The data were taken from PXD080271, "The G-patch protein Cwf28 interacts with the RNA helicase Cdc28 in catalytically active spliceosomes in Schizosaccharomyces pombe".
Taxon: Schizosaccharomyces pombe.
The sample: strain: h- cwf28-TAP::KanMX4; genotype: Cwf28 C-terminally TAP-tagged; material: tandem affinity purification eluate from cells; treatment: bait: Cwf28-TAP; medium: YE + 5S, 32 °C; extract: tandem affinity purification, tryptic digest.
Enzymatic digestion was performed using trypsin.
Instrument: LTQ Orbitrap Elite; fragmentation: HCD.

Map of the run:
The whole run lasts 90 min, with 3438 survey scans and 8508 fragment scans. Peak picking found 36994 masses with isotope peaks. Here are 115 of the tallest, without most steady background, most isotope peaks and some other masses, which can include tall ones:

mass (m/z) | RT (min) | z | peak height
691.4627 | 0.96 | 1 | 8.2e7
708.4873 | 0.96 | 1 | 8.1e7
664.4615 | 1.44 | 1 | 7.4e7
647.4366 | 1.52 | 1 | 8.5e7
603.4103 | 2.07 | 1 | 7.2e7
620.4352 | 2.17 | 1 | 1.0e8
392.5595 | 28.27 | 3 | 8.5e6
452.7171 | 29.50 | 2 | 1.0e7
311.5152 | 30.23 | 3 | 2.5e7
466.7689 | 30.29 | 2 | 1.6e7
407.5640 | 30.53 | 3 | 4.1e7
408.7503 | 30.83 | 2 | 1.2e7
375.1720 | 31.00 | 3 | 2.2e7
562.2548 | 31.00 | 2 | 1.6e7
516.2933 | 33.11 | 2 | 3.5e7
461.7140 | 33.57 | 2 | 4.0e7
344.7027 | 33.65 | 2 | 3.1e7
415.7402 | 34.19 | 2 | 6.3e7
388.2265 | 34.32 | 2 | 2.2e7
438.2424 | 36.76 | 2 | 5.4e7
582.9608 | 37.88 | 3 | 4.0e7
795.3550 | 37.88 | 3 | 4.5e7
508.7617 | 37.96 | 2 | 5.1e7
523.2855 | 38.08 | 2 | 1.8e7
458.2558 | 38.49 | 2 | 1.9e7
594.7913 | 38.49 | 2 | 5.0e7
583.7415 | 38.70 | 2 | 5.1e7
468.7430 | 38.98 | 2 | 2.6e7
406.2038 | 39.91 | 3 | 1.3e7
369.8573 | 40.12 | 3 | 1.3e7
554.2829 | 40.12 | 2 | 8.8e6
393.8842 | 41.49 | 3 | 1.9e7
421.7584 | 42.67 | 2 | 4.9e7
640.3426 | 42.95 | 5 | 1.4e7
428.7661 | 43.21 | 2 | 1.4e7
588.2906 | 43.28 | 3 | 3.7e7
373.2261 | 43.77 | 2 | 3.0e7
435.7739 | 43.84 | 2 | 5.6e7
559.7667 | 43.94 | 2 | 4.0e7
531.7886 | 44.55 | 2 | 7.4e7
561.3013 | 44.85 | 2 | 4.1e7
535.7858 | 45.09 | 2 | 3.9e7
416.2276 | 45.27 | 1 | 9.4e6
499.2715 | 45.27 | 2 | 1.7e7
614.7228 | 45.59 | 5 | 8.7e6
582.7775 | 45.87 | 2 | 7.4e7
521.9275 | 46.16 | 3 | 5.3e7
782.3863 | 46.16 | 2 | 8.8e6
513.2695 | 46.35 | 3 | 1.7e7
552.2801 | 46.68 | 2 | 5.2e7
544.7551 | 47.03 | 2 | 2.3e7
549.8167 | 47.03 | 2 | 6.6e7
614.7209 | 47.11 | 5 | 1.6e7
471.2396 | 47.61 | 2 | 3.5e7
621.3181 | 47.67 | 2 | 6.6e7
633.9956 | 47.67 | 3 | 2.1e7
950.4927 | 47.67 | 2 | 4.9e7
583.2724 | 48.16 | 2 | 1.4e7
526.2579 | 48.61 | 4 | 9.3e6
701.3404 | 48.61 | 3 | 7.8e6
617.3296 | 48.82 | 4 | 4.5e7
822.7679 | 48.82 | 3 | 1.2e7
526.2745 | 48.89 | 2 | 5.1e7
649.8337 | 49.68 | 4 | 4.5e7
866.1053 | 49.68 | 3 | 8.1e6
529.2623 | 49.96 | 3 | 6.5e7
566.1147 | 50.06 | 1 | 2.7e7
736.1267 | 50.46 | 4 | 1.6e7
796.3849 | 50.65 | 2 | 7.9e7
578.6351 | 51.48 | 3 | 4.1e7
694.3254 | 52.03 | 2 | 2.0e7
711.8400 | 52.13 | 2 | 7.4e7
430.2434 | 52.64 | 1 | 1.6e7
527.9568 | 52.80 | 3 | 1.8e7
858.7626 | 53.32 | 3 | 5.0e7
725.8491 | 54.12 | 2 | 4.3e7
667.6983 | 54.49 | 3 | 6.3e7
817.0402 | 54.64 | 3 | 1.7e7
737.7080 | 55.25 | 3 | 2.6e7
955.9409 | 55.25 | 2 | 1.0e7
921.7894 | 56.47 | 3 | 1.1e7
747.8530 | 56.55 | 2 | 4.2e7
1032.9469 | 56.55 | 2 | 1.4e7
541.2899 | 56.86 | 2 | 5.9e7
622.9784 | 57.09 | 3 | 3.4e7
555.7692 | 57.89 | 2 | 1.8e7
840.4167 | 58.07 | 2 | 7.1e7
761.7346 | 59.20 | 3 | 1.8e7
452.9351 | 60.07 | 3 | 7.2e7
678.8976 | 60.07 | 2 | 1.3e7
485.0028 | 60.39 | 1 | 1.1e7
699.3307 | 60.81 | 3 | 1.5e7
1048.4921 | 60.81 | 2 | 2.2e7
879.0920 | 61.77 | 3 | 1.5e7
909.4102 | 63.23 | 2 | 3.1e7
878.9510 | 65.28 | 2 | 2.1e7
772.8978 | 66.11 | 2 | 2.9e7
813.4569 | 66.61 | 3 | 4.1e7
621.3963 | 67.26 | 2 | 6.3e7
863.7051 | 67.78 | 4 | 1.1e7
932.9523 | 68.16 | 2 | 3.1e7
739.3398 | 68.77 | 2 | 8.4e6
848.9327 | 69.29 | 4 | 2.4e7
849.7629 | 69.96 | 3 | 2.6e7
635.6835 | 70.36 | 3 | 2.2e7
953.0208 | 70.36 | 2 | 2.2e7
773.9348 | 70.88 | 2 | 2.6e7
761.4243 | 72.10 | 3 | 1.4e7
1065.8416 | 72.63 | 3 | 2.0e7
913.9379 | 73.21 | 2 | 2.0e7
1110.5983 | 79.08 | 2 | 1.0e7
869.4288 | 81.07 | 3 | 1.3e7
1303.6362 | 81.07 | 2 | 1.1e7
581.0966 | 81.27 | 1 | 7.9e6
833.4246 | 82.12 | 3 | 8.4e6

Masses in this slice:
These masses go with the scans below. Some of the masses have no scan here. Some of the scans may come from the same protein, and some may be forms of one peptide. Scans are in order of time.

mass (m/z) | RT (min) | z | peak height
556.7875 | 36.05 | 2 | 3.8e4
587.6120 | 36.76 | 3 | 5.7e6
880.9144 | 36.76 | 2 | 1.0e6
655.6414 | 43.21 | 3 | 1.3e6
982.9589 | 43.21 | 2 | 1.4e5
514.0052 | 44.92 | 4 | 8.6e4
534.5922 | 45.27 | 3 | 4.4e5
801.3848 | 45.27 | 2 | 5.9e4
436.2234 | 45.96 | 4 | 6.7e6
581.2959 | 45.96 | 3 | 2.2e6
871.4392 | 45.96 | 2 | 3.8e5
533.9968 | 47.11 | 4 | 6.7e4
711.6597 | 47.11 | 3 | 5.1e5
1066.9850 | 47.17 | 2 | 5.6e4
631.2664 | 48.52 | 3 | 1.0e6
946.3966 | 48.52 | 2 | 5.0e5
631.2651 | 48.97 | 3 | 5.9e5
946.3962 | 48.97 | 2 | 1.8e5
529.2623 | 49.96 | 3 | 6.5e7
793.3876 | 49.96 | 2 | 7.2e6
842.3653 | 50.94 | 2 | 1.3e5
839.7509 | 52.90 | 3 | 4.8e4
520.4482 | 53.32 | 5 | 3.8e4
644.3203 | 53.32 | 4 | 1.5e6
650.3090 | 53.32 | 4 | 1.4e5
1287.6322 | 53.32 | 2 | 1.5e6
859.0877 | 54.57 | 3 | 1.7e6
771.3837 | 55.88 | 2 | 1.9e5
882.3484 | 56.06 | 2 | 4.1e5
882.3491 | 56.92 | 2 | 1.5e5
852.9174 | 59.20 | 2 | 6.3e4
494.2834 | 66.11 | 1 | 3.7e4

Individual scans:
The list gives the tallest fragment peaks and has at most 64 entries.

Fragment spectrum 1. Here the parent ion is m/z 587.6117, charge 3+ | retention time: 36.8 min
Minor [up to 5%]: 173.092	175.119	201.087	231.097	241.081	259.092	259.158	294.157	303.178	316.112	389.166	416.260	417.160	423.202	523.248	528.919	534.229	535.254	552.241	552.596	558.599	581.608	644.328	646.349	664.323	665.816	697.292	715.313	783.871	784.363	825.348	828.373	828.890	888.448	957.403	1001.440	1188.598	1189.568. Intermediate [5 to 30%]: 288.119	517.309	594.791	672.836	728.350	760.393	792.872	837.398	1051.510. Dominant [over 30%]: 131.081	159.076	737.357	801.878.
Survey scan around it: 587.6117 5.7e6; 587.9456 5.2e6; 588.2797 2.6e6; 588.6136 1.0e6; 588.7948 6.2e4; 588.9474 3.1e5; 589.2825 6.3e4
Top hit: SAEEGVHYQNETIQR
Confidence: confident
Other candidates: none found
Source protein: Pre-mRNA-splicing factor cwf28 (cwf28, O43031)
Assignments: y13++ 801.878, a2 131.081, b2 159.076, y12++ 737.357, y13-H2O++ 792.872, y11++ 672.836, y9++ 594.791, y14++ 837.398, y12-H2O++ 728.350, y4 517.309, b3 288.119, y8 1051.510, y6 760.393, y3 416.260, y5 646.349, y7 888.448, y2 303.178, internal-AE 201.087, parent-H2O+++ 581.608, y11-NH3++ 664.323, internal-EE 259.092, internal-AE-CO 173.092, b4 417.160, y1 175.119, y10++ 644.328, internal-GVH 294.157, b9 1001.440, y14+++ 558.599, internal-EE-H2O 241.081, internal-EEG 316.112, y14-NH3++ 828.890, internal-ET 231.097, y4++ 259.158, a4 389.166

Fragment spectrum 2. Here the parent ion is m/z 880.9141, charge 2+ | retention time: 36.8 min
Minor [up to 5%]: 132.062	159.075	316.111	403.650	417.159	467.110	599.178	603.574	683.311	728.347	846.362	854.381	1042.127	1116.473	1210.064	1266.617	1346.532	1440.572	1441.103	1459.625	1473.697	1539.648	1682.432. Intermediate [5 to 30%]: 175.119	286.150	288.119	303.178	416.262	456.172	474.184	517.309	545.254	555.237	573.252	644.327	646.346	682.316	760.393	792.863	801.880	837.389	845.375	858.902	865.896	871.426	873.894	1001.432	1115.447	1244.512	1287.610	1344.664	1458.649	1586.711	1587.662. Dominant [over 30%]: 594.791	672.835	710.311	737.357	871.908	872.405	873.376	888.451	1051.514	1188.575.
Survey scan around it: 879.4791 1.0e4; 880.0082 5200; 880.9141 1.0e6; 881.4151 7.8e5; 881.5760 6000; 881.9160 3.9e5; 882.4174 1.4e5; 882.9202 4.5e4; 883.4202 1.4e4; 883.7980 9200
The same neutral mass as scan 1, in a different charge state and at about the same time. Shared peaks include scan 1's y7, y8, y9++, y10++, y11++, y12++, y13++ and y14++.
Top hit: SAEEGVHYQNETIQR
Confidence: confident
Other candidates: none found
Source protein: Pre-mRNA-splicing factor cwf28 (cwf28, O43031)
Assignments: parent-NH3++ 872.405, y9 1188.575, y8 1051.514, parent-H2O++ 871.908, y9++ 594.791, b7 710.311, y11++ 672.835, y7 888.451, b8 873.376, y12++ 737.357, y13++ 801.880, b6 573.252, b5 474.184, y6 760.393, y1 175.119, y4 517.309, b9 1001.432, y11 1344.664, b11 1244.512, y2 303.178, a6 545.254, b13 1458.649, a7 682.316, b3 288.119, b14 1586.711, b5-H2O 456.172, y10++ 644.327, y14++ 837.389, y13-H2O++ 792.863, a8 845.375, b6-H2O 555.237, y3 416.262, y5 646.346, y2-NH3 286.150, y7-NH3 871.426, b4 417.159, y12-H2O++ 728.347, y12 1473.697, b2 159.075, internal-EEG 316.111

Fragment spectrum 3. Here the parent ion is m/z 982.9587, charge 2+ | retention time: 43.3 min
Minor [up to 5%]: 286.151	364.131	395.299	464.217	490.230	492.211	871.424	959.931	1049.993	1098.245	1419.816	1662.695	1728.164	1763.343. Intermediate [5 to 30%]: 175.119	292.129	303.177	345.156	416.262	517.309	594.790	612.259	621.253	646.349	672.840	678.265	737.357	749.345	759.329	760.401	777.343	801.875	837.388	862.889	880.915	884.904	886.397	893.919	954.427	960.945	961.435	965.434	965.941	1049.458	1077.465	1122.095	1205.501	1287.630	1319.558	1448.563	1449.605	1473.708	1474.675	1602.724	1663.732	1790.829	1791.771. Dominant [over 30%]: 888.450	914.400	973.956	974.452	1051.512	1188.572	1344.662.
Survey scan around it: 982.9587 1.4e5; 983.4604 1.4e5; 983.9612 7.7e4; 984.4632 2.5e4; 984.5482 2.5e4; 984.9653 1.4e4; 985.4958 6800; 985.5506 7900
Relative to scan 2, the neutral mass is about 204.09 Da heavier. The peaks in common include that scan's y9, y9++, y11, y11++, y12, y12++, y13++ and y14++. Moved by the same mass: that scan's b3 to 492.211 (b5 here), b4 to 621.253 (b6 here), b5 to 678.265 (b7 here), b6 to 777.343 (b8 here), b7 to 914.400 (b9 here).
Top hit: GFSAEEGVHYQNETIQR
Confidence: confident
Other candidates: none found
Source protein: Pre-mRNA-splicing factor cwf28 (cwf28, O43031)
Assignments: parent-NH3++ 974.452, y9 1188.572, y8 1051.512, parent-H2O++ 973.956, b9 914.400, y11 1344.662, y7 888.450, y12++ 737.357, b10 1077.465, y11++ 672.840, y15++ 880.915, b8 777.343, y6 760.401, y14++ 837.388, y1 175.119, y10 1287.630, y4 517.309, y2 303.177, y13++ 801.875, b7 678.265, y12 1473.708, a8 749.345, b8-H2O 759.329, y9++ 594.790, y13 1602.724, b6 621.253, b11 1205.501, b3 292.129, b12 1319.558, b4-H2O 345.156, y5 646.349, y3 416.262, b5 492.211, y2-NH3 286.151, y7-NH3 871.424

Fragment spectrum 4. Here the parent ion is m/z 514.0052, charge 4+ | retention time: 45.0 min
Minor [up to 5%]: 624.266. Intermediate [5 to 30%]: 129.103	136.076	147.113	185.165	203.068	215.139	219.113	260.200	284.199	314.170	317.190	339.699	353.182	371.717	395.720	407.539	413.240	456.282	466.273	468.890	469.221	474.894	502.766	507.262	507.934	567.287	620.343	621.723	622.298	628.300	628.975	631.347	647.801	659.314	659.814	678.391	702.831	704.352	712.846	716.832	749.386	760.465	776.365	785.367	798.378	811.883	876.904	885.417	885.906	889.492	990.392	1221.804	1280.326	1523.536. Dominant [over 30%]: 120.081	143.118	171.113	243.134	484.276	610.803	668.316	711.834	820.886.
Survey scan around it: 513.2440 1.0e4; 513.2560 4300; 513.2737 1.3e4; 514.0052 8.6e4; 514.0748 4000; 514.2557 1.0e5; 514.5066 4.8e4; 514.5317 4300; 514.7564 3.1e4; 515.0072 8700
Top hit: AVLEAFSDSEDEDEKKLK
Confidence: confident
Other candidates: none found
Source protein: Pre-mRNA-splicing factor cwf28 (cwf28, O43031)
Assignments: y12++ 711.834, immonium F 120.081, y11++ 668.316, a2 143.118, y10++ 610.803, y14++ 820.886, internal-LE 243.134, b5 484.276, b2 171.113, internal-LE-CO 215.139, internal-LEA 314.170, y8++ 502.766, b4 413.240, y9++ 567.287, y13++ 785.367, y14-H2O++ 811.883, y11-H2O++ 13C 659.814, y1 147.113, b6 631.347, y12-H2O++ 702.831, y15++ 885.417, y11-H2O++ 659.314, y12+++ 474.894, y2 260.200, y1-H2O 129.103, y13-H2O++ 776.365, b5-H2O 466.273, a5 456.282, internal-SD 203.068, y15-NH3++ 876.904, y10+++ 407.539, b3 284.199, y7 889.492, internal-AF 219.113, y6 760.465, y16+++ 628.300

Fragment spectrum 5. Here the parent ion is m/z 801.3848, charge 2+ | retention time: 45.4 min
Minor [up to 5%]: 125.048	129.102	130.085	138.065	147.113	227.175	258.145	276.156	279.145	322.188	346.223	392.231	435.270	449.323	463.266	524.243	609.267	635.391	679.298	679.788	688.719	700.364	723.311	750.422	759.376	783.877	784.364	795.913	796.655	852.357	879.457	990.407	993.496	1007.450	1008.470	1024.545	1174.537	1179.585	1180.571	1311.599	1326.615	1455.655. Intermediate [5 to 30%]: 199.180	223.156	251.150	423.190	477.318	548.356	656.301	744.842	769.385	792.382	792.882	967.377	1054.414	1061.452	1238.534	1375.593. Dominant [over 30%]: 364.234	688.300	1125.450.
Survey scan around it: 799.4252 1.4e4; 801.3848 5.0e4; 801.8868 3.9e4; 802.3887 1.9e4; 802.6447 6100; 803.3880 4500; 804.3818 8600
Top hit: IIHIASDENWM[Oxidation]EK
Confidence: confident
Other candidates: none found
Source protein: Pre-mRNA-splicing factor cwf28 (cwf28, O43031)
Assignments: y11++ 688.300, b3 364.234, y9 1125.450, y10 1238.534, b4 477.318, parent-CH4SO++ 769.385, y8 1054.414, internal-IH 251.150, b5 548.356, y11-CH4SO++ 656.301, y12++ 744.842, y9-CH4SO 1061.452, y11 1375.593, parent-H2O++ 13C 792.882, a2 199.180, parent-H2O++ 792.382, internal-IH-CO 223.156, y3 423.190, y7 967.377, a4 449.323, y10-CH4SO 1174.537, y6 852.357, y11-H2O++ 679.298, y2 276.156, y1-H2O 129.102, y1 147.113, b10 1179.585, b6 635.391, y5 723.311, b9 993.496, b2 227.175, internal-HIA 322.188, y4 609.267, y11-NH3++ 679.788, b11 1326.615, internal-IHIA 435.270, b8 879.457, y2-H2O 258.145, y11-CH4SO 1311.599, b12 1455.655, b3-H2O 346.223, y1-NH3 130.085

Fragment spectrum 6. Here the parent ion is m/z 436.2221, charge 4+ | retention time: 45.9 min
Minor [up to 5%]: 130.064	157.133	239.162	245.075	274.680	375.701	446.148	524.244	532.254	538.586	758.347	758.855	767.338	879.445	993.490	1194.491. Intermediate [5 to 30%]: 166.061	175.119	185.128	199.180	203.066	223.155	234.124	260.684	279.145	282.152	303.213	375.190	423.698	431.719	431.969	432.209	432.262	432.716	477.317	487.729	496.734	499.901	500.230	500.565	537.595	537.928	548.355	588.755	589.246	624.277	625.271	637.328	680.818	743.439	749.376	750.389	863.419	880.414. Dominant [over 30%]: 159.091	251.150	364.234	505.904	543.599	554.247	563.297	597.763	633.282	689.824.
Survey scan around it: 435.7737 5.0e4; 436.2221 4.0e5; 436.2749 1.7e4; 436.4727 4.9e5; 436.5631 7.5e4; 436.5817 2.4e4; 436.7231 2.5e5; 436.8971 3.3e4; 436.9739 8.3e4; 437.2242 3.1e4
Compared with scan 5, the neutral mass is about 140.10 Da heavier. Shared peaks include that scan's b3, b4, b5 and b9. Shifted by that mass, divided by the ion's charge: that scan's y3 to 563.297 (y4 here), y4 to 749.376 (y5 here), y5 to 863.419 (y6 here), y11++ to 758.347 (y12++ here).
Top hit: IIHIASDENWMEKR
Confidence: confident
Other candidates: none found
Source protein: Pre-mRNA-splicing factor cwf28 (cwf28, O43031)
Assignments: y13+++ 543.599, b3 364.234, y9++ 597.763, y12+++ 505.904, y10++ 633.282, y11++ 689.824, internal-IH 251.150, immonium W 159.091, y4 563.297, y8++ 554.247, y7++ 496.734, y6++ 432.209, y2 303.213, y5 749.376, internal-IH-CO 223.155, b4 477.317, y7-H2O++ 487.729, y1 175.119, a2 199.180, y6 863.419, b5 548.355, y5++ 375.190, parent-NH3++++ 431.969, y11-H2O++ 680.818, y9-NH3++ 589.246, parent-H2O++++ 431.719, internal-SD 203.066, y9-H2O++ 588.755, y4++ 282.152, y10-H2O++ 624.277, internal-IA 185.128, y6-NH3++ 423.698, y12++ 13C 758.855, b9 993.490, y12++ 758.347, b5++ 274.680, internal-IA-CO 157.133, internal-DE 245.075, b4++ 239.162, internal-SDEN 446.148

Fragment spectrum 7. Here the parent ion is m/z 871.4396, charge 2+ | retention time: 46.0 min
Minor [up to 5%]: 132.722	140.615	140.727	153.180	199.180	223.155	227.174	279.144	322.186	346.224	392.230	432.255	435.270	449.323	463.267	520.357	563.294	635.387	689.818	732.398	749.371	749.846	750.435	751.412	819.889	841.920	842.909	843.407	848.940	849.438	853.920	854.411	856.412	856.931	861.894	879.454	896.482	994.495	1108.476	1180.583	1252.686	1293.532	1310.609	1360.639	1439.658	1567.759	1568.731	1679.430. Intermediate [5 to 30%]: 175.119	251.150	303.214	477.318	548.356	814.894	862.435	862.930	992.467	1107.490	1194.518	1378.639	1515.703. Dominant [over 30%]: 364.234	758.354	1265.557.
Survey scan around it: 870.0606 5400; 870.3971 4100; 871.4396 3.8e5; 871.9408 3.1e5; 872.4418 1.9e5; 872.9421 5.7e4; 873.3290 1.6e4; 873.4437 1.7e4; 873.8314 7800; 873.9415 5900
Same neutral mass as scan 6, in a different charge state and at about the same time. Shared peaks include that scan's b4, b5, y1, y2, y4, y5, y11++ and y12++.
Top hit: IIHIASDENWMEKR
Confidence: confident
Other candidates: none found
Source protein: Pre-mRNA-splicing factor cwf28 (cwf28, O43031)
Assignments: y12++ 758.354, b3 364.234, y10 1265.557, y11 1378.639, b4 477.318, y9 1194.518, b5 548.356, parent-NH3++ 862.930, y13++ 814.894, internal-IH 251.150, y2 303.214, parent-H2O++ 862.435, y7 992.467, y1 175.119, y12 1515.703, y8 1107.490, a2 199.180, b12 1439.658, a4 449.323, y11++ 689.818, b13 1567.759, y5 749.371, internal-IH-CO 223.155, b6 635.387, y4 563.294, internal-HIA 322.186, b8 879.454, y3 432.255, y12-NH3++ 749.846, internal-IHIA 435.270, b2 227.174, b11 1310.609, a5 520.357, b3-H2O 346.224, b7-H2O 732.398, y11-H2O 1360.639

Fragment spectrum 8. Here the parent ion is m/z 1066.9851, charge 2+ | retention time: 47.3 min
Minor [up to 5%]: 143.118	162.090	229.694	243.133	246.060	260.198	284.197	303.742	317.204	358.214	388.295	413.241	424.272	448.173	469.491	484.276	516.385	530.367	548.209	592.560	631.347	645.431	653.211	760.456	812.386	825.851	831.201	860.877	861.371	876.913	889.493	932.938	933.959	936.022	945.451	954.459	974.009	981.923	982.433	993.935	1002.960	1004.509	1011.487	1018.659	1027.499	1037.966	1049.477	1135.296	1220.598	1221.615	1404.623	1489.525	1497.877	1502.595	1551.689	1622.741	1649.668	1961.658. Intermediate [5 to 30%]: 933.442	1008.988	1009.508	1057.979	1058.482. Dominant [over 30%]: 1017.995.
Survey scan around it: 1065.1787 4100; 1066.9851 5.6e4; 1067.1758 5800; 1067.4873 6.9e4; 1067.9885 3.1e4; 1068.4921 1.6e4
Compared with scan 4, the neutral mass is about 79.96 Da heavier. Shared peaks include scan 4's b3, b4, b5, b6, y2, y6 and y7. Moved by the same mass, divided by the ion's charge: that scan's y14++ to 860.877.
Top hit: AVLEAFS[Phospho]DSEDEDEKKLK
Confidence: probable
Other candidates: none found
Source protein: Pre-mRNA-splicing factor cwf28 (cwf28, O43031)
Assignments: parent-H3PO4++ 1017.995, parent-NH3++ 1058.482, parent-H2O++ 1057.979, y16-H3PO4++ 13C 933.442, b5 484.276, y5 645.431, b17++ 993.935, y16-H3PO4++ 932.938, y13-H3PO4 1551.689, y13 1649.668, y14-H3PO4 1622.741, y3 388.295, y16++ 981.923, y14++ 13C 861.371, y7 889.493, y4 516.385, y14++ 860.877, y12-H3PO4 1404.623, y8 1004.509, b6 631.347, b4 413.241, a2 143.118, y10 1220.598, y2 260.198, b3 284.197, internal-LE 243.133, y6 760.456

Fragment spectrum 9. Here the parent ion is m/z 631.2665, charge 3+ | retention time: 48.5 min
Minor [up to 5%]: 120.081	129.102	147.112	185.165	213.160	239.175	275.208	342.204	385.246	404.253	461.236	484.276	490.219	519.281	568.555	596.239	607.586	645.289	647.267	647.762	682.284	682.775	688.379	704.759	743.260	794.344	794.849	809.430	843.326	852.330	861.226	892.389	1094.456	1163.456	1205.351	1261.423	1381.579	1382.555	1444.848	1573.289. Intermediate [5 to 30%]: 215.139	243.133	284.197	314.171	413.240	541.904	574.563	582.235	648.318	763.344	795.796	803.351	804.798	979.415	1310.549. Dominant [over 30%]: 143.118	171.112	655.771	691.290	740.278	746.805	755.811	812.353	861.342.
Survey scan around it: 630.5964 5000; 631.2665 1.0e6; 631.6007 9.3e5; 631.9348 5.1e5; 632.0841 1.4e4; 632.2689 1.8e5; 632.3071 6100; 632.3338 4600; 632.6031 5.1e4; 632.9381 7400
Relative to scan 8, this peptide measures about 241.18 Da lighter. The peaks in common include that scan's b3, b4 and b5. Moved by the same mass: that scan's y3 to 147.112 (y1 here), y4 to 275.208 (y2 here), y5 to 404.253 (y3 here), y6 to 519.281 (y4 here), y7 to 648.318 (y5 here).
Top hit: AVLEAFS[Phospho]DSEDEDEKK
Confidence: confident
Other candidates: none found
Source protein: Pre-mRNA-splicing factor cwf28 (cwf28, O43031)
Assignments: a2 143.118, y14++ 861.342, y14-H3PO4++ 812.353, b2 171.112, y12-H3PO4++ 691.290, y12++ 740.278, y13-H3PO4++ 755.811, y11-H3PO4++ 655.771, internal-LE 243.133, y13-H2O++ 795.796, y13++ 804.798, internal-LE-CO 215.139, y14+++ 574.563, b3 284.197, internal-LEA 314.171, y8 979.415, y6 763.344, y10-H3PO4++ 582.235, y5 648.318, y11-H3PO4 1310.549, b4 413.240, y11++ 704.759, y14-H2O++ 852.330, y2 275.208, y3 404.253, internal-VL-CO 185.165, y1 147.112, y12-H3PO4 1381.579, y10-H3PO4 1163.456, b5 484.276, y9 1094.456, y7 892.389, y4 519.281, y15+++ 607.586, a4 385.246, y8++ 490.219, y1-H2O 129.102, internal-LEAF 461.236, immonium F 120.081, internal-VLE 342.204, internal-VL 213.160

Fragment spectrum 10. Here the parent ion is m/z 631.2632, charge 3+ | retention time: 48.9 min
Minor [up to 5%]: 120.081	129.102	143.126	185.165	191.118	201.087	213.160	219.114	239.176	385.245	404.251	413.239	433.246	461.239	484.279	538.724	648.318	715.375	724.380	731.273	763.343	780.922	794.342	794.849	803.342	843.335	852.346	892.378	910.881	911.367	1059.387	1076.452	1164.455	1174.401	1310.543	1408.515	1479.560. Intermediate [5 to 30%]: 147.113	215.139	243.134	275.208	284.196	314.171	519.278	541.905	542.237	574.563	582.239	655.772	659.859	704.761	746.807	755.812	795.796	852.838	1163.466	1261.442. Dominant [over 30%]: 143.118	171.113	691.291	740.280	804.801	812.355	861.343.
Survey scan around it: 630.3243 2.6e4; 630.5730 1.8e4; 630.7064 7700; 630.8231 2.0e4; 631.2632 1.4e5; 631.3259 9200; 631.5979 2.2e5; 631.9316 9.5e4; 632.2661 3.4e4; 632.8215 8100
The same precursor as scan 9 and at about the same time. A modification may sit on another residue here, which would move the fragments between the two sites. Shared peaks include scan 9's y4, y5, y6, y11++, y12++, y13++, y14++ and y14+++.
Top hit: AVLEAFSDS[Phospho]EDEDEKK
Confidence: confident
Other candidates: none found
Source protein: Pre-mRNA-splicing factor cwf28 (cwf28, O43031)
Assignments: y14++ 861.343, a2 143.118, b2 171.113, y12++ 740.280, y14-H3PO4++ 812.355, y13++ 804.801, y12-H3PO4++ 691.291, internal-LE 243.134, y13-H3PO4++ 755.812, y11++ 704.761, y13-H2O++ 795.796, internal-LE-CO 215.139, b3 284.196, internal-LEA 314.171, y11-H3PO4++ 655.772, y10-H3PO4++ 582.239, y14+++ 574.563, y10 1261.442, y10-H3PO4 1163.466, y2 275.208, y1 147.113, y4 519.278, y14-NH3++ 852.838, y3 404.251, y5 648.318, b4 413.239, immonium F 120.081, y6 763.343, internal-LEAF 461.239, y8 1059.387, internal-VL-CO 185.165, y11 1408.515, y14-H2O++ 852.346, y11-H3PO4 1310.543, internal-AF 219.114, y1-H2O 129.102, y12-H2O++ 731.273, internal-VL 213.160, internal-AF-CO 191.118, y12 1479.560, y15++ 910.881, b5 484.279, y9-H3PO4++ 538.724, internal-EA 201.087, a4 385.245

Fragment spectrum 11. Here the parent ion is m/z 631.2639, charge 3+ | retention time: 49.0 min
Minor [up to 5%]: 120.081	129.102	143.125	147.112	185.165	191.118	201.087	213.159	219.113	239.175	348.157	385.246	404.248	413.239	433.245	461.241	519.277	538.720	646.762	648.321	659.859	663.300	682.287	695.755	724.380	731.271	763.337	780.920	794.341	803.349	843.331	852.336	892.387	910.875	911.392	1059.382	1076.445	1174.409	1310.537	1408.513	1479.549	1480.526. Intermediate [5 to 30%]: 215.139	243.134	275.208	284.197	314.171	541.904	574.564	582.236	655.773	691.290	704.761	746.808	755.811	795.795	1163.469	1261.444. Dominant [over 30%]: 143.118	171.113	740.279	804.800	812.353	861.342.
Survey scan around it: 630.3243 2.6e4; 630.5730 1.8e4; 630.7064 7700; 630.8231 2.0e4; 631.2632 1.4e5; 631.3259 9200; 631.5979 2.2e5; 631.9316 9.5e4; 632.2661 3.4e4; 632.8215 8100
The same precursor as scan 10 and at about the same time. The peaks in common include scan 10's y11, y11++, y12, y12++, y13++, y14++, y14+++ and y15++.
Top hit: AVLEAFSDS[Phospho]EDEDEKK
Confidence: confident
Other candidates: none found
Source protein: Pre-mRNA-splicing factor cwf28 (cwf28, O43031)
Assignments: a2 143.118, y14++ 861.342, b2 171.113, y12++ 740.279, y14-H3PO4++ 812.353, y13++ 804.800, internal-LE 243.134, y12-H3PO4++ 691.290, y13-H2O++ 795.795, y11++ 704.761, y13-H3PO4++ 755.811, y11-H3PO4++ 655.773, internal-LEA 314.171, internal-LE-CO 215.139, b3 284.197, y14+++ 574.564, y10 1261.444, y10-H3PO4++ 582.236, y10-H3PO4 1163.469, y2 275.208, y14-H2O++ 852.336, y1 147.112, b4 413.239, y3 404.248, internal-AF-CO 191.118, internal-VL-CO 185.165, y9-H3PO4 1076.445, y5 648.321, y8 1059.382, y12-H2O++ 731.271, y1-H2O 129.102, y4 519.277, y9-H3PO4++ 538.720, y12 1479.549, immonium F 120.081, internal-VL 213.159, y11 1408.513, y11-H3PO4 1310.537, y7 892.387, internal-EA 201.087, y15++ 910.875, internal-AF 219.113, internal-EAF 348.157, internal-LEAF 461.241, y9 1174.409, a4 385.246, y11-H2O++ 695.755

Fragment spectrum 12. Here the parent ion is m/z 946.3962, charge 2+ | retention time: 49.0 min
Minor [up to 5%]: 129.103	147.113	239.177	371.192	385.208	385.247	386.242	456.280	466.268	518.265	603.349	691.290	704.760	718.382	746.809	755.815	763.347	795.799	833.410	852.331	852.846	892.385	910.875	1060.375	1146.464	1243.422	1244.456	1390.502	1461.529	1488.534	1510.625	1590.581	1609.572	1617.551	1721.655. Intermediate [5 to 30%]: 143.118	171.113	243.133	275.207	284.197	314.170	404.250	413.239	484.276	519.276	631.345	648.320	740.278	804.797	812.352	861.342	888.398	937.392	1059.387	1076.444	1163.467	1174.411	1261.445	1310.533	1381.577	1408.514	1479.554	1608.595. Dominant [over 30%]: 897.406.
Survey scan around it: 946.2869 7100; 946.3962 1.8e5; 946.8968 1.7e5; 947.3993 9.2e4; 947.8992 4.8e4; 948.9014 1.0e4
Same neutral mass as scan 9, at another charge and at about the same time. A modification may sit on another residue here, which would move the fragments between the two sites. Recurring here: scan 9's y4, y5, y6, y7, y11++, y12++, y13++ and y14++.
Top hit: AVLEAFSDS[Phospho]EDEDEKK
Confidence: confident
Other candidates: none found
Source protein: Pre-mRNA-splicing factor cwf28 (cwf28, O43031)
Assignments: parent-H3PO4++ 897.406, y14++ 861.342, y11 1408.514, y10 1261.445, parent-H2O++ 937.392, b5 484.276, y12 1479.554, b4 413.239, b3 284.197, y14-H3PO4++ 812.352, b2 171.113, y10-H3PO4 1163.467, y12-H3PO4 1381.577, y11-H3PO4 1310.533, b6 631.345, y13++ 804.797, a2 143.118, y12++ 740.278, internal-LE 243.133, internal-LEA 314.170, y13 1608.595, y8 1059.387, y9 1174.411, y2 275.207, y4 519.276, y3 404.250, y9-H3PO4 1076.444, y5 648.320, y7 892.385, y13-H2O++ 795.799, y6 763.347, y11++ 704.760, a5 456.280, y1 147.113, y12-H3PO4++ 691.290, y13-H3PO4 1510.625, y13-H2O 1590.581, b8 833.410, y1-H2O 129.103, y14-H2O++ 852.331, a6 603.349, y11-H2O 1390.502, y13-H3PO4++ 755.815, a4 385.247, b7 718.382, y3-H2O 386.242, b5-H2O 466.268, b13 1488.534, y12-H2O 1461.529, y15++ 910.875

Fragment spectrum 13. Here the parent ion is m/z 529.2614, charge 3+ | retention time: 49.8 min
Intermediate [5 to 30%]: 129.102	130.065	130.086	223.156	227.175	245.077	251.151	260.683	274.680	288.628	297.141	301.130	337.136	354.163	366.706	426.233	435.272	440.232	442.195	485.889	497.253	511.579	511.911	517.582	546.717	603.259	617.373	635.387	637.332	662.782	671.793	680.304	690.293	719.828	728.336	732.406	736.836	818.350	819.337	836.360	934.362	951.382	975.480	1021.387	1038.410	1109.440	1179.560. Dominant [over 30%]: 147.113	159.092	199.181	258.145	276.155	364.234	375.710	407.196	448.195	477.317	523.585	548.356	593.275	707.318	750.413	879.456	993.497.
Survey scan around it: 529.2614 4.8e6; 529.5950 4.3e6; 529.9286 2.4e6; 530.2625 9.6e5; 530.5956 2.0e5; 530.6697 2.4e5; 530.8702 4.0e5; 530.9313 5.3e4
Compared with scan 5, this peptide measures about 15.99 Da lighter. Shared peaks include scan 5's b3, b4, b5, b6, b8, b9, y1 and y2. Moved by the same mass: that scan's y3 to 407.196, y4 to 593.275, y5 to 707.318, y6 to 836.360, y7 to 951.382.
Top hit: IIHIASDENWMEK
Confidence: confident
Other candidates: none found
Source protein: Pre-mRNA-splicing factor cwf28 (cwf28, O43031)
Assignments: y4 593.275, y3 407.196, y5 707.318, b3 364.234, immonium W 159.092, b7 750.413, parent-NH3+++ 523.585, y1 147.113, b8 879.456, y2 276.155, b9 993.497, b5 548.356, b4 477.317, b7++ 375.710, y2-H2O 258.145, a2 199.181, internal-IH 251.151, y6 836.360, y5-NH3 690.293, y11-NH3++ 671.793, b6 635.387, y6-NH3 819.337, y1-NH3 130.086, y4-NH3++ 288.628, b8++ 440.232, y7 951.382, y11++ 680.304, y12-NH3++ 728.336, y4++ 297.141, b7-H2O++ 366.706, y1-H2O 129.102, internal-IHIA 435.272, b5++ 274.680, internal-IH-CO 223.156, y8-NH3 1021.387, internal-DE 245.077, y8 1038.410, y7-NH3 934.362, y5++ 354.163, b2 227.175, b7-H2O 732.406, y6-H2O 818.350, y10-NH3++ 603.259, internal-NW 301.130, b9-H2O 975.480, y9-NH3++ 546.717, b6-H2O 617.373, b9++ 497.253

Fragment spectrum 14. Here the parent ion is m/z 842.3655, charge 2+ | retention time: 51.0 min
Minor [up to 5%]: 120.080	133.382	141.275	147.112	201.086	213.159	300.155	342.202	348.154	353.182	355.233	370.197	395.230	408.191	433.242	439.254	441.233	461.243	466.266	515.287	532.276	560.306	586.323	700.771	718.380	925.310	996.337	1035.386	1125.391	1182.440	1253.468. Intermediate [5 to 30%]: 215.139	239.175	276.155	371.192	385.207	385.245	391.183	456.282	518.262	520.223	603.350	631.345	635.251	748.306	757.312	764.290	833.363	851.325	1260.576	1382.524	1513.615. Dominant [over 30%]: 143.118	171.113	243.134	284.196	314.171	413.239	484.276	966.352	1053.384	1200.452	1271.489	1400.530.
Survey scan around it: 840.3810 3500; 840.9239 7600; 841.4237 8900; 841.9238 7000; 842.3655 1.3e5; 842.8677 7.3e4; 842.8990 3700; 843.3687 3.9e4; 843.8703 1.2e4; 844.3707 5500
Relative to scan 4, this peptide measures about 369.28 Da lighter. The peaks in common include scan 4's b2, b3, b4, b5, b6 and y1. Shifted by that mass, divided by the ion's charge: scan 4's y6 to 391.183 (y3 here), y7 to 520.223 (y4 here), y15++ to 700.771 (y12++ here).
Top hit: AVLEAFSDSEDEDEK
Confidence: confident
Other candidates: none found
Source protein: Pre-mRNA-splicing factor cwf28 (cwf28, O43031)
Assignments: y9 1053.384, y10 1200.452, y11 1271.489, b2 171.113, y12 1400.530, b3 284.196, internal-LE 243.134, b4 413.239, internal-LEA 314.171, b5 484.276, y8 966.352, a2 143.118, y7 851.325, y13 1513.615, y13++ 757.312, b6 631.345, a5 456.282, a4 385.245, internal-LE-CO 215.139, y5 635.251, y12-H2O 1382.524, y3 391.183, y4 520.223, y2 276.155, y13-H2O++ 748.306, parent-H2O++ 833.363, y6 764.290, a6 603.350, y1 147.112, internal-VLE 342.202, y10-H2O 1182.440, y12++ 700.771, b7 718.380, b5-H2O 466.266, internal-EA 201.086, y11-H2O 1253.468, internal-VL 213.159, internal-EAF 348.154, b4-H2O 395.230, immonium F 120.080

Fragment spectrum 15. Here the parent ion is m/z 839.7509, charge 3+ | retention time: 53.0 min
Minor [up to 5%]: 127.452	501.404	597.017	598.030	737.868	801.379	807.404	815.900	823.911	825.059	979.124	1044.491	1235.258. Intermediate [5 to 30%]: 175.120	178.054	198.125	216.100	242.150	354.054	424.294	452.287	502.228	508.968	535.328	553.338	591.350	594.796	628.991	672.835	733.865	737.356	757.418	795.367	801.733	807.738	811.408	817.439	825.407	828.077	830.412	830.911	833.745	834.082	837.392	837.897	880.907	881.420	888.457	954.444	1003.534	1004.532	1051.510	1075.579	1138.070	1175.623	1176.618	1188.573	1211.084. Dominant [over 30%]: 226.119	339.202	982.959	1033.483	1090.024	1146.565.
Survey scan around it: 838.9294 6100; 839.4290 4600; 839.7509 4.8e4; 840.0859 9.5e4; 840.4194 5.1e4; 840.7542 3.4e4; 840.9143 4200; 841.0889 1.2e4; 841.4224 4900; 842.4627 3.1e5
Relative to scan 3, this peptide measures about 552.33 Da heavier. Recurring here: scan 3's y7, y8, y9, y9++, y11++, y12++, y14++ and y15++.
Top hit: PQLITGFSAEEGVHYQNETIQR
Confidence: confident
Other candidates: none found
Source protein: Pre-mRNA-splicing factor cwf28 (cwf28, O43031)
Assignments: y18++ 1033.483, b2 226.119, b3 339.202, y20++ 1146.565, y17++ 982.959, y19++ 1090.024, b4 452.287, parent-NH3+++ 834.082, y9++ 594.796, y9 1188.573, y16++ 954.444, y8 1051.510, y15++ 880.907, a2 198.125, a4 424.294, y11++ 672.835, b5 553.338, y7 888.457, y14++ 13C 837.897, y21+++ 13C 807.738, b14++ 733.865, b5-H2O 535.328, y14++ 837.392, b7 757.418, parent-H2O+++ 833.745, y1 175.120, y12++ 737.356, internal-QL 242.150, y21+++ 807.404

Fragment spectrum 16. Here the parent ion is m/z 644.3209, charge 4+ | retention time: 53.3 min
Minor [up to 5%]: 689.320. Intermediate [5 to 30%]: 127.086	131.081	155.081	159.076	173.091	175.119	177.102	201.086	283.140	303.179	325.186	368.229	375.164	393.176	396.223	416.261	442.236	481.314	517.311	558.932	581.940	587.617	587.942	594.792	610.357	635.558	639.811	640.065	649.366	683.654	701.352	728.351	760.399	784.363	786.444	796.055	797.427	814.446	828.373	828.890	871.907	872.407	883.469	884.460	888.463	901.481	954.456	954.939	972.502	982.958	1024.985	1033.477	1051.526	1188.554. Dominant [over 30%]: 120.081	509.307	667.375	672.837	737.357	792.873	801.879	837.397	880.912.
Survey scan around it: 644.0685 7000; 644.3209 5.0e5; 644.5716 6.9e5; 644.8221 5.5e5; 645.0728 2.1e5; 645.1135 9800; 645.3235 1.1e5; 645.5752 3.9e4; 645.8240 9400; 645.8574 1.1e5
Compared with scan 15, the neutral mass is about 57.02 Da heavier. The peaks in common include that scan's y9++, y11++, y12++, y14++, y15++, y16++, y17++ and y18++. Moved by the same mass: scan 15's b2 to 283.140 (b3 here), b3 to 396.223 (b4 here), b4 to 509.307 (b5 here), b5 to 610.357 (b6 here), b7 to 814.446 (b8 here).
Top hit: GPQLITGFSAEEGVHYQNETIQR
Confidence: probable
Other candidates: none found
Source protein: Pre-mRNA-splicing factor cwf28 (cwf28, O43031)
Assignments: y13++ 801.879, y15++ 880.912, y14++ 837.397, immonium F 120.081, y12++ 737.357, y11++ 672.837, y13-H2O++ 792.873, b5 509.307, b7 667.375, b4 396.223, y4 517.311, y12-H2O++ 728.351, b8 814.446, y9++ 594.792, y15-NH3++ 872.407, internal-TG 159.076, b3 283.140, b9-H2O 883.469, a5 481.314, internal-TG-CO 131.081, b7-H2O 649.366, b9 901.481, y3 416.261, y8 1051.526, parent-NH3++++ 640.065, y6 760.399, y15-H2O++ 871.907, b6 610.357, y16++ 954.456, y17++ 982.958, a4 368.229, y2 303.179, y15+++ 587.617, b2 155.081, a2 127.086, y14-NH3++ 828.890, internal-AE 201.086, y7 888.463, y1 175.119, parent-H2O++++ 639.811, b9-NH3 884.460, b10 972.502, y18++ 1033.477, b8-NH3 797.427, internal-TGFS 393.176, internal-AE-CO 173.091, y18+++ 689.320

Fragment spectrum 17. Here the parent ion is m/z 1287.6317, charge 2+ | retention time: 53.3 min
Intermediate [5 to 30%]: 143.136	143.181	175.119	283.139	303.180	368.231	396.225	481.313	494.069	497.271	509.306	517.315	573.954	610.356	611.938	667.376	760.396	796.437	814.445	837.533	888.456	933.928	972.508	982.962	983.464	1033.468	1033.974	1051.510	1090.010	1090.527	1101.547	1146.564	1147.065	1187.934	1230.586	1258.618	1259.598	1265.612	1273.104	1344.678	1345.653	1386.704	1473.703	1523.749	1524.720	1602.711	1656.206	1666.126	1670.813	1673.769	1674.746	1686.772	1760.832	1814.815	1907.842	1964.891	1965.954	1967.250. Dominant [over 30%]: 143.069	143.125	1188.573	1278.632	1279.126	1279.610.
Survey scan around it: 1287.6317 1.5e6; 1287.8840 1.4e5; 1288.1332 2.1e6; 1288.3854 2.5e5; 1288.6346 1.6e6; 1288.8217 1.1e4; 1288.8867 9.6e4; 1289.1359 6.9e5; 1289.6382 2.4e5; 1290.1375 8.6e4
Same neutral mass as scan 16, in a different charge state and at about the same time. Recurring here: scan 16's y1, y2, y4, y6, y7, y8, y17++ and y18++.
Top hit: GPQLITGFSAEEGVHYQNETIQR
Confidence: confident
Other candidates: none found
Source protein: Pre-mRNA-splicing factor cwf28 (cwf28, O43031)
Assignments: parent-NH3++ 1279.126, y9 1188.573, parent-H2O++ 1278.632, b4 396.225, y15 1760.832, b15 1523.749, y11 1344.678, b5 509.306, y8 1051.510, y17 1964.891, y7 888.456, y18++ 13C 1033.974, b14 1386.704, y12 1473.703, b12 1230.586, b8 814.445, y1 175.119, a5 481.313, b6 610.356, y17++ 13C 983.464, b10 972.508, y18++ 1033.468, y2 303.180, b11 1101.547, b3 283.139, y4 517.315, y17++ 982.962, b7 667.376, y14 1673.769, y19++ 1090.010, a4 368.231, y6 760.396, y20++ 1146.564, b8-H2O 796.437

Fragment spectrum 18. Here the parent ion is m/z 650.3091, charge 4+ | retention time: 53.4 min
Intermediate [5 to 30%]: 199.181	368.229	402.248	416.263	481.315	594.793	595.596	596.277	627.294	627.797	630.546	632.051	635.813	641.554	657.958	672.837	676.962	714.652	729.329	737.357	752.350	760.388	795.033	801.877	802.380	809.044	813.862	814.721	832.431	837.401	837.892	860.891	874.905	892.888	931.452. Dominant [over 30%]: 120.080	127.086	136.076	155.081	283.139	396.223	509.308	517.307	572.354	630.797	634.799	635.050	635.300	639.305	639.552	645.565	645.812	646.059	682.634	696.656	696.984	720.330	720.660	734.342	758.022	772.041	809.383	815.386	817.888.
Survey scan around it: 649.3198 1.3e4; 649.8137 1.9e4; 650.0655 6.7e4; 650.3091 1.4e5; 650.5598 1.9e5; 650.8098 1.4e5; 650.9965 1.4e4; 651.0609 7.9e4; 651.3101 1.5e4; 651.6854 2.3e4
Relative to scan 16, the neutral mass is about 23.95 Da heavier. The peaks in common include that scan's b4, b5, y3, y4, y6, y9++, y11++ and y12++. Moved by the same mass, divided by the ion's charge: scan 16's y13++ to 813.862, y15++ to 892.888, y15+++ to 595.596.
Top hit: GPQLITGFSAEEGVHYQNETIQR plus an aluminium ion in place of three protons (+23.958 Da), site not determined
Confidence: probable
Other candidates: none found
Source protein: Pre-mRNA-splicing factor cwf28 (cwf28, O43031)
Assignments: b4 396.223, a2 127.086, b3 283.139, parent-H2O++++ 645.812, immonium F 120.080, b2 155.081, parent-NH3++++ 646.059, y21+++ 815.386, y4 517.307, b5 509.308, immonium Y 136.076, y10-NH3++ 635.813, y11++ 672.837, y6 760.388, a4 368.229, y9++ 594.793, y12++ 737.357, y15++ 892.888, a5 481.315, y3 416.263, y15+++ 595.596, y13++ 813.862

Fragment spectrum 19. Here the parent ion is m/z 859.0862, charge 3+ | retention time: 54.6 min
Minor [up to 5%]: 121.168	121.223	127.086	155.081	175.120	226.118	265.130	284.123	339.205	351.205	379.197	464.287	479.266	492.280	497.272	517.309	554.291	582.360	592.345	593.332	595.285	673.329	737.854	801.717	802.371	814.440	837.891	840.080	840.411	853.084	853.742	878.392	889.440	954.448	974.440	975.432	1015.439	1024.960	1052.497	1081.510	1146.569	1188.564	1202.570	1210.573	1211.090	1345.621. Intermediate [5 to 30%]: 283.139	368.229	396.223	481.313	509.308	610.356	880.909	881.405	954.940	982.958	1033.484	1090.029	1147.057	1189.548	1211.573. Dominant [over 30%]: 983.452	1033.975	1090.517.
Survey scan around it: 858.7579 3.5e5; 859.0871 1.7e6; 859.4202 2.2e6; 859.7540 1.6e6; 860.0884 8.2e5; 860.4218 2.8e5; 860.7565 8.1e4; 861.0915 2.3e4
Compared with scan 16, the neutral mass is about 0.98 Da heavier. Recurring here: that scan's b2, b3, b4, b5, b6, b8, y1 and y4. Moved by the same mass, divided by the ion's charge: scan 16's y7 to 889.440, y8 to 1052.497, y9++ to 595.285, y11++ to 673.329, y12++ to 737.854.
Top hit: GPQLITGFSAEEGVHYQ[Deamidated]NETIQR
Confidence: possible
Other candidates: GPQLITGFSAEEGVHYQN[Deamidated]ETIQR - possible
Localization is not certain.
Source protein: Pre-mRNA-splicing factor cwf28 (cwf28, O43031)
Assignments, assuming the first: y18++ 1033.975, y19++ 1090.517, y17++ 983.452, b4 396.223, b5 509.308, y20++ 1147.057, b3 283.139, a5 481.313, y15++ 881.405, y16++ 954.940, a4 368.229, b6 610.356, y9 1189.548, parent-H2O+++ 853.084, y21++ 1211.090, b5-NH3 492.280, a2 127.086, b2 155.081, y22+++ 13C 840.411, y14++ 837.891, y18-H2O++ 1024.960, y8 1052.497, y19-H2O++ 1081.510, y13++ 802.371, internal-PQ 226.118, b6-H2O 592.345, y21-NH3++ 1202.570, y7 889.440, internal-PQL 339.205, y12++ 737.854, a6 582.360, y22+++ 840.080, b6-NH3 593.332, b8 814.440, y1 175.120, b4-NH3 379.197, y11++ 673.329, y4 517.309, y9++ 595.285, b3-H2O 265.130, y17-H2O++ 974.440

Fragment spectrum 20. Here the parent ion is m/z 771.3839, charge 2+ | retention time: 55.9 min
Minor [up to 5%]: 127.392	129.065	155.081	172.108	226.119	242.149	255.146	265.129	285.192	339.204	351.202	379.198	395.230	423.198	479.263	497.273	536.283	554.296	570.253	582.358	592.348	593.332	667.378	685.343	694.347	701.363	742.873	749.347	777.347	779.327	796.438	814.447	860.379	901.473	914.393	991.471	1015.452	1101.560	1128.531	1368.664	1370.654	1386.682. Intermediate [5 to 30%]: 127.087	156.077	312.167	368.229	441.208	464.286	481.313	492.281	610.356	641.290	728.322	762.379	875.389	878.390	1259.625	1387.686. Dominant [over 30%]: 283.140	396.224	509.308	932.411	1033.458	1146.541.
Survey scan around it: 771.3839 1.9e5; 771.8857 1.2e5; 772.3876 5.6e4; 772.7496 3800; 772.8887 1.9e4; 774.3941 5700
Compared with scan 17, the neutral mass is about 1032.50 Da lighter. Shared peaks include that scan's b3, b4, b5, b6, b7, b8, b11 and b14. Shifted by that mass: scan 17's y9 to 156.077 (y1 here), y12 to 441.208 (y4 here), y15 to 728.322 (y7 here), y17 to 932.411 (y9 here).
Top hit: GPQLITGFSAEEGVH
Confidence: confident
Other candidates: none found
Source protein: Pre-mRNA-splicing factor cwf28 (cwf28, O43031)
Assignments: y10 1033.458, b4 396.224, y9 932.411, y11 1146.541, b3 283.140, b5 509.308, a5 481.313, a4 368.229, y12 1259.625, y7 728.322, b6 610.356, y1 156.077, y8 875.389, b5-NH3 492.281, parent-H2O++ 762.379, y3 312.167, y6 641.290, y4 441.208, y13 1387.686, a2 127.087, y10-H2O 1015.452, b2 155.081, internal-PQ 226.119, b8 814.447, a6 582.358, b7 667.378, b4-NH3 379.198, y5 570.253, y2 255.146, b6-H2O 592.348, y14++ 742.873, b14 1386.682, internal-PQL 339.204, b8-H2O 796.438, y13-NH3 1370.654, b6-NH3 593.332, b9 901.473, y11-H2O 1128.531, b3-H2O 265.129, internal-QL 242.149, b11 1101.560, y13++ 694.347, y9-H2O 914.393, y4-H2O 423.198, y13-H2O++ 685.343

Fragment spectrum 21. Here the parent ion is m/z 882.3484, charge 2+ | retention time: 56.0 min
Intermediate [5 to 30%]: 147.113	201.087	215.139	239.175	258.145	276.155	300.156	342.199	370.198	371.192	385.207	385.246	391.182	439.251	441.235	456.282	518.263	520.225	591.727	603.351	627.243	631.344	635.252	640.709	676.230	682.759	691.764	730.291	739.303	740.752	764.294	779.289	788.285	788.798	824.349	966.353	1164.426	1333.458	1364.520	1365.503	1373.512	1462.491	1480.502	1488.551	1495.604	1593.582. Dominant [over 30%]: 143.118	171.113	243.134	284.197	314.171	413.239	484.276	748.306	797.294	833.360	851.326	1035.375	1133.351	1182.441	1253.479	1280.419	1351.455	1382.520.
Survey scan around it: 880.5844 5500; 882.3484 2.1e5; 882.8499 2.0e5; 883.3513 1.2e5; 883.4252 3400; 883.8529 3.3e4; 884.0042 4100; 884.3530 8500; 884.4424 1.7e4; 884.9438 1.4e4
Against scan 14, this peptide measures about 79.97 Da heavier. Shared peaks include that scan's y1, y2, y3, y4, y5, y6, y7 and y8. Moved by the same mass, divided by the ion's charge: scan 14's y9 to 1133.351, y10 to 1280.419, y11 to 1351.455, y12 to 1480.502, y12++ to 740.752.
Top hit: AVLEAFS[Phospho]DSEDEDEK
Confidence: confident
Other candidates: none found
Source protein: Pre-mRNA-splicing factor cwf28 (cwf28, O43031)
Assignments: b2 171.113, y10-H3PO4 1182.441, y11 1351.455, b3 284.197, y11-H3PO4 1253.479, y9 1133.351, b4 413.239, internal-LE 243.134, a2 143.118, y13-H3PO4++ 748.306, y13++ 797.294, b5 484.276, y10 1280.419, internal-LEA 314.171, parent-H3PO4++ 833.360, y12-H3PO4 1382.520, y9-H3PO4 1035.375, y7 851.326, y12 1480.502, y8 966.353, y2 276.155, y3 391.182, y5 635.252, y12-H2O 1462.491, y11-H3PO4++ 627.243, y13 1593.582, y12++ 740.752, a5 456.282, a4 385.246, y4 520.225, y13-H3PO4 1495.604, y12-H3PO4++ 691.764, b6 631.344, internal-LE-CO 215.139, y1 147.113, y6 764.294, y11++ 676.230, y10-H3PO4++ 591.727, y13-H2O++ 788.285, y2-H2O 258.145, y10++ 640.709, b12 1373.512, internal-VLE 342.199, a6 603.351, internal-EA 201.087, b13 1488.551

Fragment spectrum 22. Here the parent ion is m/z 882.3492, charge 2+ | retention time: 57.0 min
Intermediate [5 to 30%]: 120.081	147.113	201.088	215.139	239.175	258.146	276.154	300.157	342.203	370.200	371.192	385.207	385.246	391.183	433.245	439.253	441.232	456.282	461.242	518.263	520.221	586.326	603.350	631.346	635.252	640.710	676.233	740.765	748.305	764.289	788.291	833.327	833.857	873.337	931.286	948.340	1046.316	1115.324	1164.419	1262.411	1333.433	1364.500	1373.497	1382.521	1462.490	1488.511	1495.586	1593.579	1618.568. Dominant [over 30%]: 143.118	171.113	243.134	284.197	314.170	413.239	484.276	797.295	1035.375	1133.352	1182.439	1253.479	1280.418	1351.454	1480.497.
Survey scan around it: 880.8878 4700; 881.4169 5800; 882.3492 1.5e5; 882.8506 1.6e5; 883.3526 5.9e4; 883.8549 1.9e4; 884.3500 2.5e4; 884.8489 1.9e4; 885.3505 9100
The same precursor as scan 21. A modification may sit on another residue here, which would move the fragments between the two sites. The peaks in common include that scan's y9, y10, y10++, y11, y11++, y12, y13 and y13++.
Top hit: AVLEAFSDS[Phospho]EDEDEK
Confidence: confident
Other candidates: none found
Source protein: Pre-mRNA-splicing factor cwf28 (cwf28, O43031)
Assignments: y10 1280.418, y9 1133.352, y11 1351.454, b2 171.113, b3 284.197, internal-LE 243.134, b4 413.239, internal-LEA 314.170, b5 484.276, y9-H3PO4 1035.375, a2 143.118, y13++ 797.295, y10-H3PO4 1182.439, y12 1480.497, y11-H3PO4 1253.479, y8-H3PO4 948.340, y13 1593.579, y12-H2O 1462.490, y8 1046.316, y7 931.286, y3 391.183, a5 456.282, y12-H3PO4 1382.521, y13-H3PO4++ 748.305, y2 276.154, y11++ 676.233, b6 631.346, a4 385.246, y5 635.252, internal-LE-CO 215.139, y4 520.221, y1 147.113, y10-H2O 1262.411, a6 603.350, internal-LEAF 461.242, y10++ 640.710, internal-EA 201.088, y6 764.289, y11-H2O 1333.433, y2-H2O 258.146, y13-H2O++ 788.291, parent-H2O++ 873.337, internal-VLE 342.203, immonium F 120.081, b12 1373.497

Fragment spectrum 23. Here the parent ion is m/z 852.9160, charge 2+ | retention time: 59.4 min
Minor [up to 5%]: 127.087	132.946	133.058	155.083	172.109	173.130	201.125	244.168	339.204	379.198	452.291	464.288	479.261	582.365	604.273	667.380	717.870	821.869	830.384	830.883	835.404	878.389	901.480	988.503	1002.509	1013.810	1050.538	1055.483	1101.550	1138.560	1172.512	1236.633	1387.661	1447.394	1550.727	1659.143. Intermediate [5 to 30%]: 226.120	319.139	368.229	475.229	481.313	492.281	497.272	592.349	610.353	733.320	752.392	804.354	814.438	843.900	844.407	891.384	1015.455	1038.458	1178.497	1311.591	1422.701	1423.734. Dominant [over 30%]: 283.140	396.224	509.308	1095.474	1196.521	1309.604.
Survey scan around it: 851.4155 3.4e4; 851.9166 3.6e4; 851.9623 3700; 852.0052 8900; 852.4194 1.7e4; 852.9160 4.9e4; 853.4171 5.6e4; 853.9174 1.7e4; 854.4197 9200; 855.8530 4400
Against scan 20, this peptide measures about 163.06 Da heavier. The peaks in common include that scan's b3, b4, b5, b6, b7, b8, b9 and b11. Shifted by that mass: that scan's y1 to 319.139 (y2 here), y3 to 475.229 (y4 here), y4 to 604.273 (y5 here), y5 to 733.320 (y6 here), y6 to 804.354 (y7 here).
Top hit: GPQLITGFSAEEGVHY
Confidence: confident
Other candidates: none found
Source protein: Pre-mRNA-splicing factor cwf28 (cwf28, O43031)
Assignments: y11 1196.521, b4 396.224, y12 1309.604, y10 1095.474, b3 283.140, b5 509.308, a5 481.313, y8 891.384, a4 368.229, y13 1422.701, b6 610.353, y2 319.139, y9 1038.458, parent-NH3++ 844.407, b5-NH3 492.281, y4 475.229, parent-H2O++ 843.900, y7 804.354, b8 814.438, internal-PQ 226.120, b6-H2O 592.349, y11-H2O 1178.497, y6 733.320, b2 155.083, b4-NH3 379.198, y5 604.273, a2 127.087, b7 667.380, y14 1550.727, b11 1101.550, b9 901.480, internal-PQL 339.204

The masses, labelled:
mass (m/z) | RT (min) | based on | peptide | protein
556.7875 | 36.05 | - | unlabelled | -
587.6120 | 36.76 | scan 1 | SAEEGVHYQNETIQR | cwf28
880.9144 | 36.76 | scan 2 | SAEEGVHYQNETIQR | cwf28
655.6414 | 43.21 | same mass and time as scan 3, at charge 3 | GFSAEEGVHYQNETIQR | cwf28
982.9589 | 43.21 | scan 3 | GFSAEEGVHYQNETIQR | cwf28
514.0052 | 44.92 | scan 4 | AVLEAFSDSEDEDEKKLK | cwf28
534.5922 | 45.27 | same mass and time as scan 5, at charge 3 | IIHIASDENWM[Oxidation]EK | cwf28
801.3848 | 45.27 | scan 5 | IIHIASDENWM[Oxidation]EK | cwf28
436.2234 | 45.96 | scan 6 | IIHIASDENWMEKR | cwf28
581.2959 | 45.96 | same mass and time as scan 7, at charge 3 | IIHIASDENWMEKR | cwf28
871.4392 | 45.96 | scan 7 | IIHIASDENWMEKR | cwf28
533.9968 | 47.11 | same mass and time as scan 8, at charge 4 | AVLEAFS[Phospho]DSEDEDEKKLK | cwf28
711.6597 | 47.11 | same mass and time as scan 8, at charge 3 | AVLEAFS[Phospho]DSEDEDEKKLK | cwf28
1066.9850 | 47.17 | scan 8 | AVLEAFS[Phospho]DSEDEDEKKLK | cwf28
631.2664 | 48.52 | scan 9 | AVLEAFS[Phospho]DSEDEDEKK | cwf28
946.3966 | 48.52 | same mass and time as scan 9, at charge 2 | AVLEAFS[Phospho]DSEDEDEKK | cwf28
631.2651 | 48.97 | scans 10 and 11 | AVLEAFSDS[Phospho]EDEDEKK | cwf28
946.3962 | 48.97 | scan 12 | AVLEAFSDS[Phospho]EDEDEKK | cwf28
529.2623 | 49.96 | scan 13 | IIHIASDENWMEK | cwf28
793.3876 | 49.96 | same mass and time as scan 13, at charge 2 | IIHIASDENWMEK | cwf28
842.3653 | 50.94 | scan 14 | AVLEAFSDSEDEDEK | cwf28
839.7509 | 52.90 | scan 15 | PQLITGFSAEEGVHYQNETIQR | cwf28
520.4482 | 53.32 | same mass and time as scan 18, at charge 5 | GPQLITGFSAEEGVHYQNETIQR, carrying an aluminium ion in place of three protons (+23.958 Da) at an undetermined site | cwf28
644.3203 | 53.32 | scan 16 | GPQLITGFSAEEGVHYQNETIQR | cwf28
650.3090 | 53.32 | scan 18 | GPQLITGFSAEEGVHYQNETIQR, carrying an aluminium ion in place of three protons (+23.958 Da) at an undetermined site | cwf28
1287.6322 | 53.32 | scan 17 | GPQLITGFSAEEGVHYQNETIQR | cwf28
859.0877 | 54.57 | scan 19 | GPQLITGFSAEEGVHYQ[Deamidated]NETIQR (site uncertain) | cwf28
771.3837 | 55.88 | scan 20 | GPQLITGFSAEEGVH | cwf28
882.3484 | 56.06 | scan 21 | AVLEAFS[Phospho]DSEDEDEK | cwf28
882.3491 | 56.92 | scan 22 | AVLEAFSDS[Phospho]EDEDEK | cwf28
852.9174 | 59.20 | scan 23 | GPQLITGFSAEEGVHY | cwf28
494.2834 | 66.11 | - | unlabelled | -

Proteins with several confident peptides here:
- Scans 1, 2, 3, 4, 5, 6, 7, 8, 9, 10, 11, 12, 13, 14, 15, 16, 17, 18, 19, 20, 21, 22 and 23: 11 peptides of Pre-mRNA-splicing factor cwf28 (cwf28, O43031). These scans cover residues 5-45 and 55-68 of its 381 residues.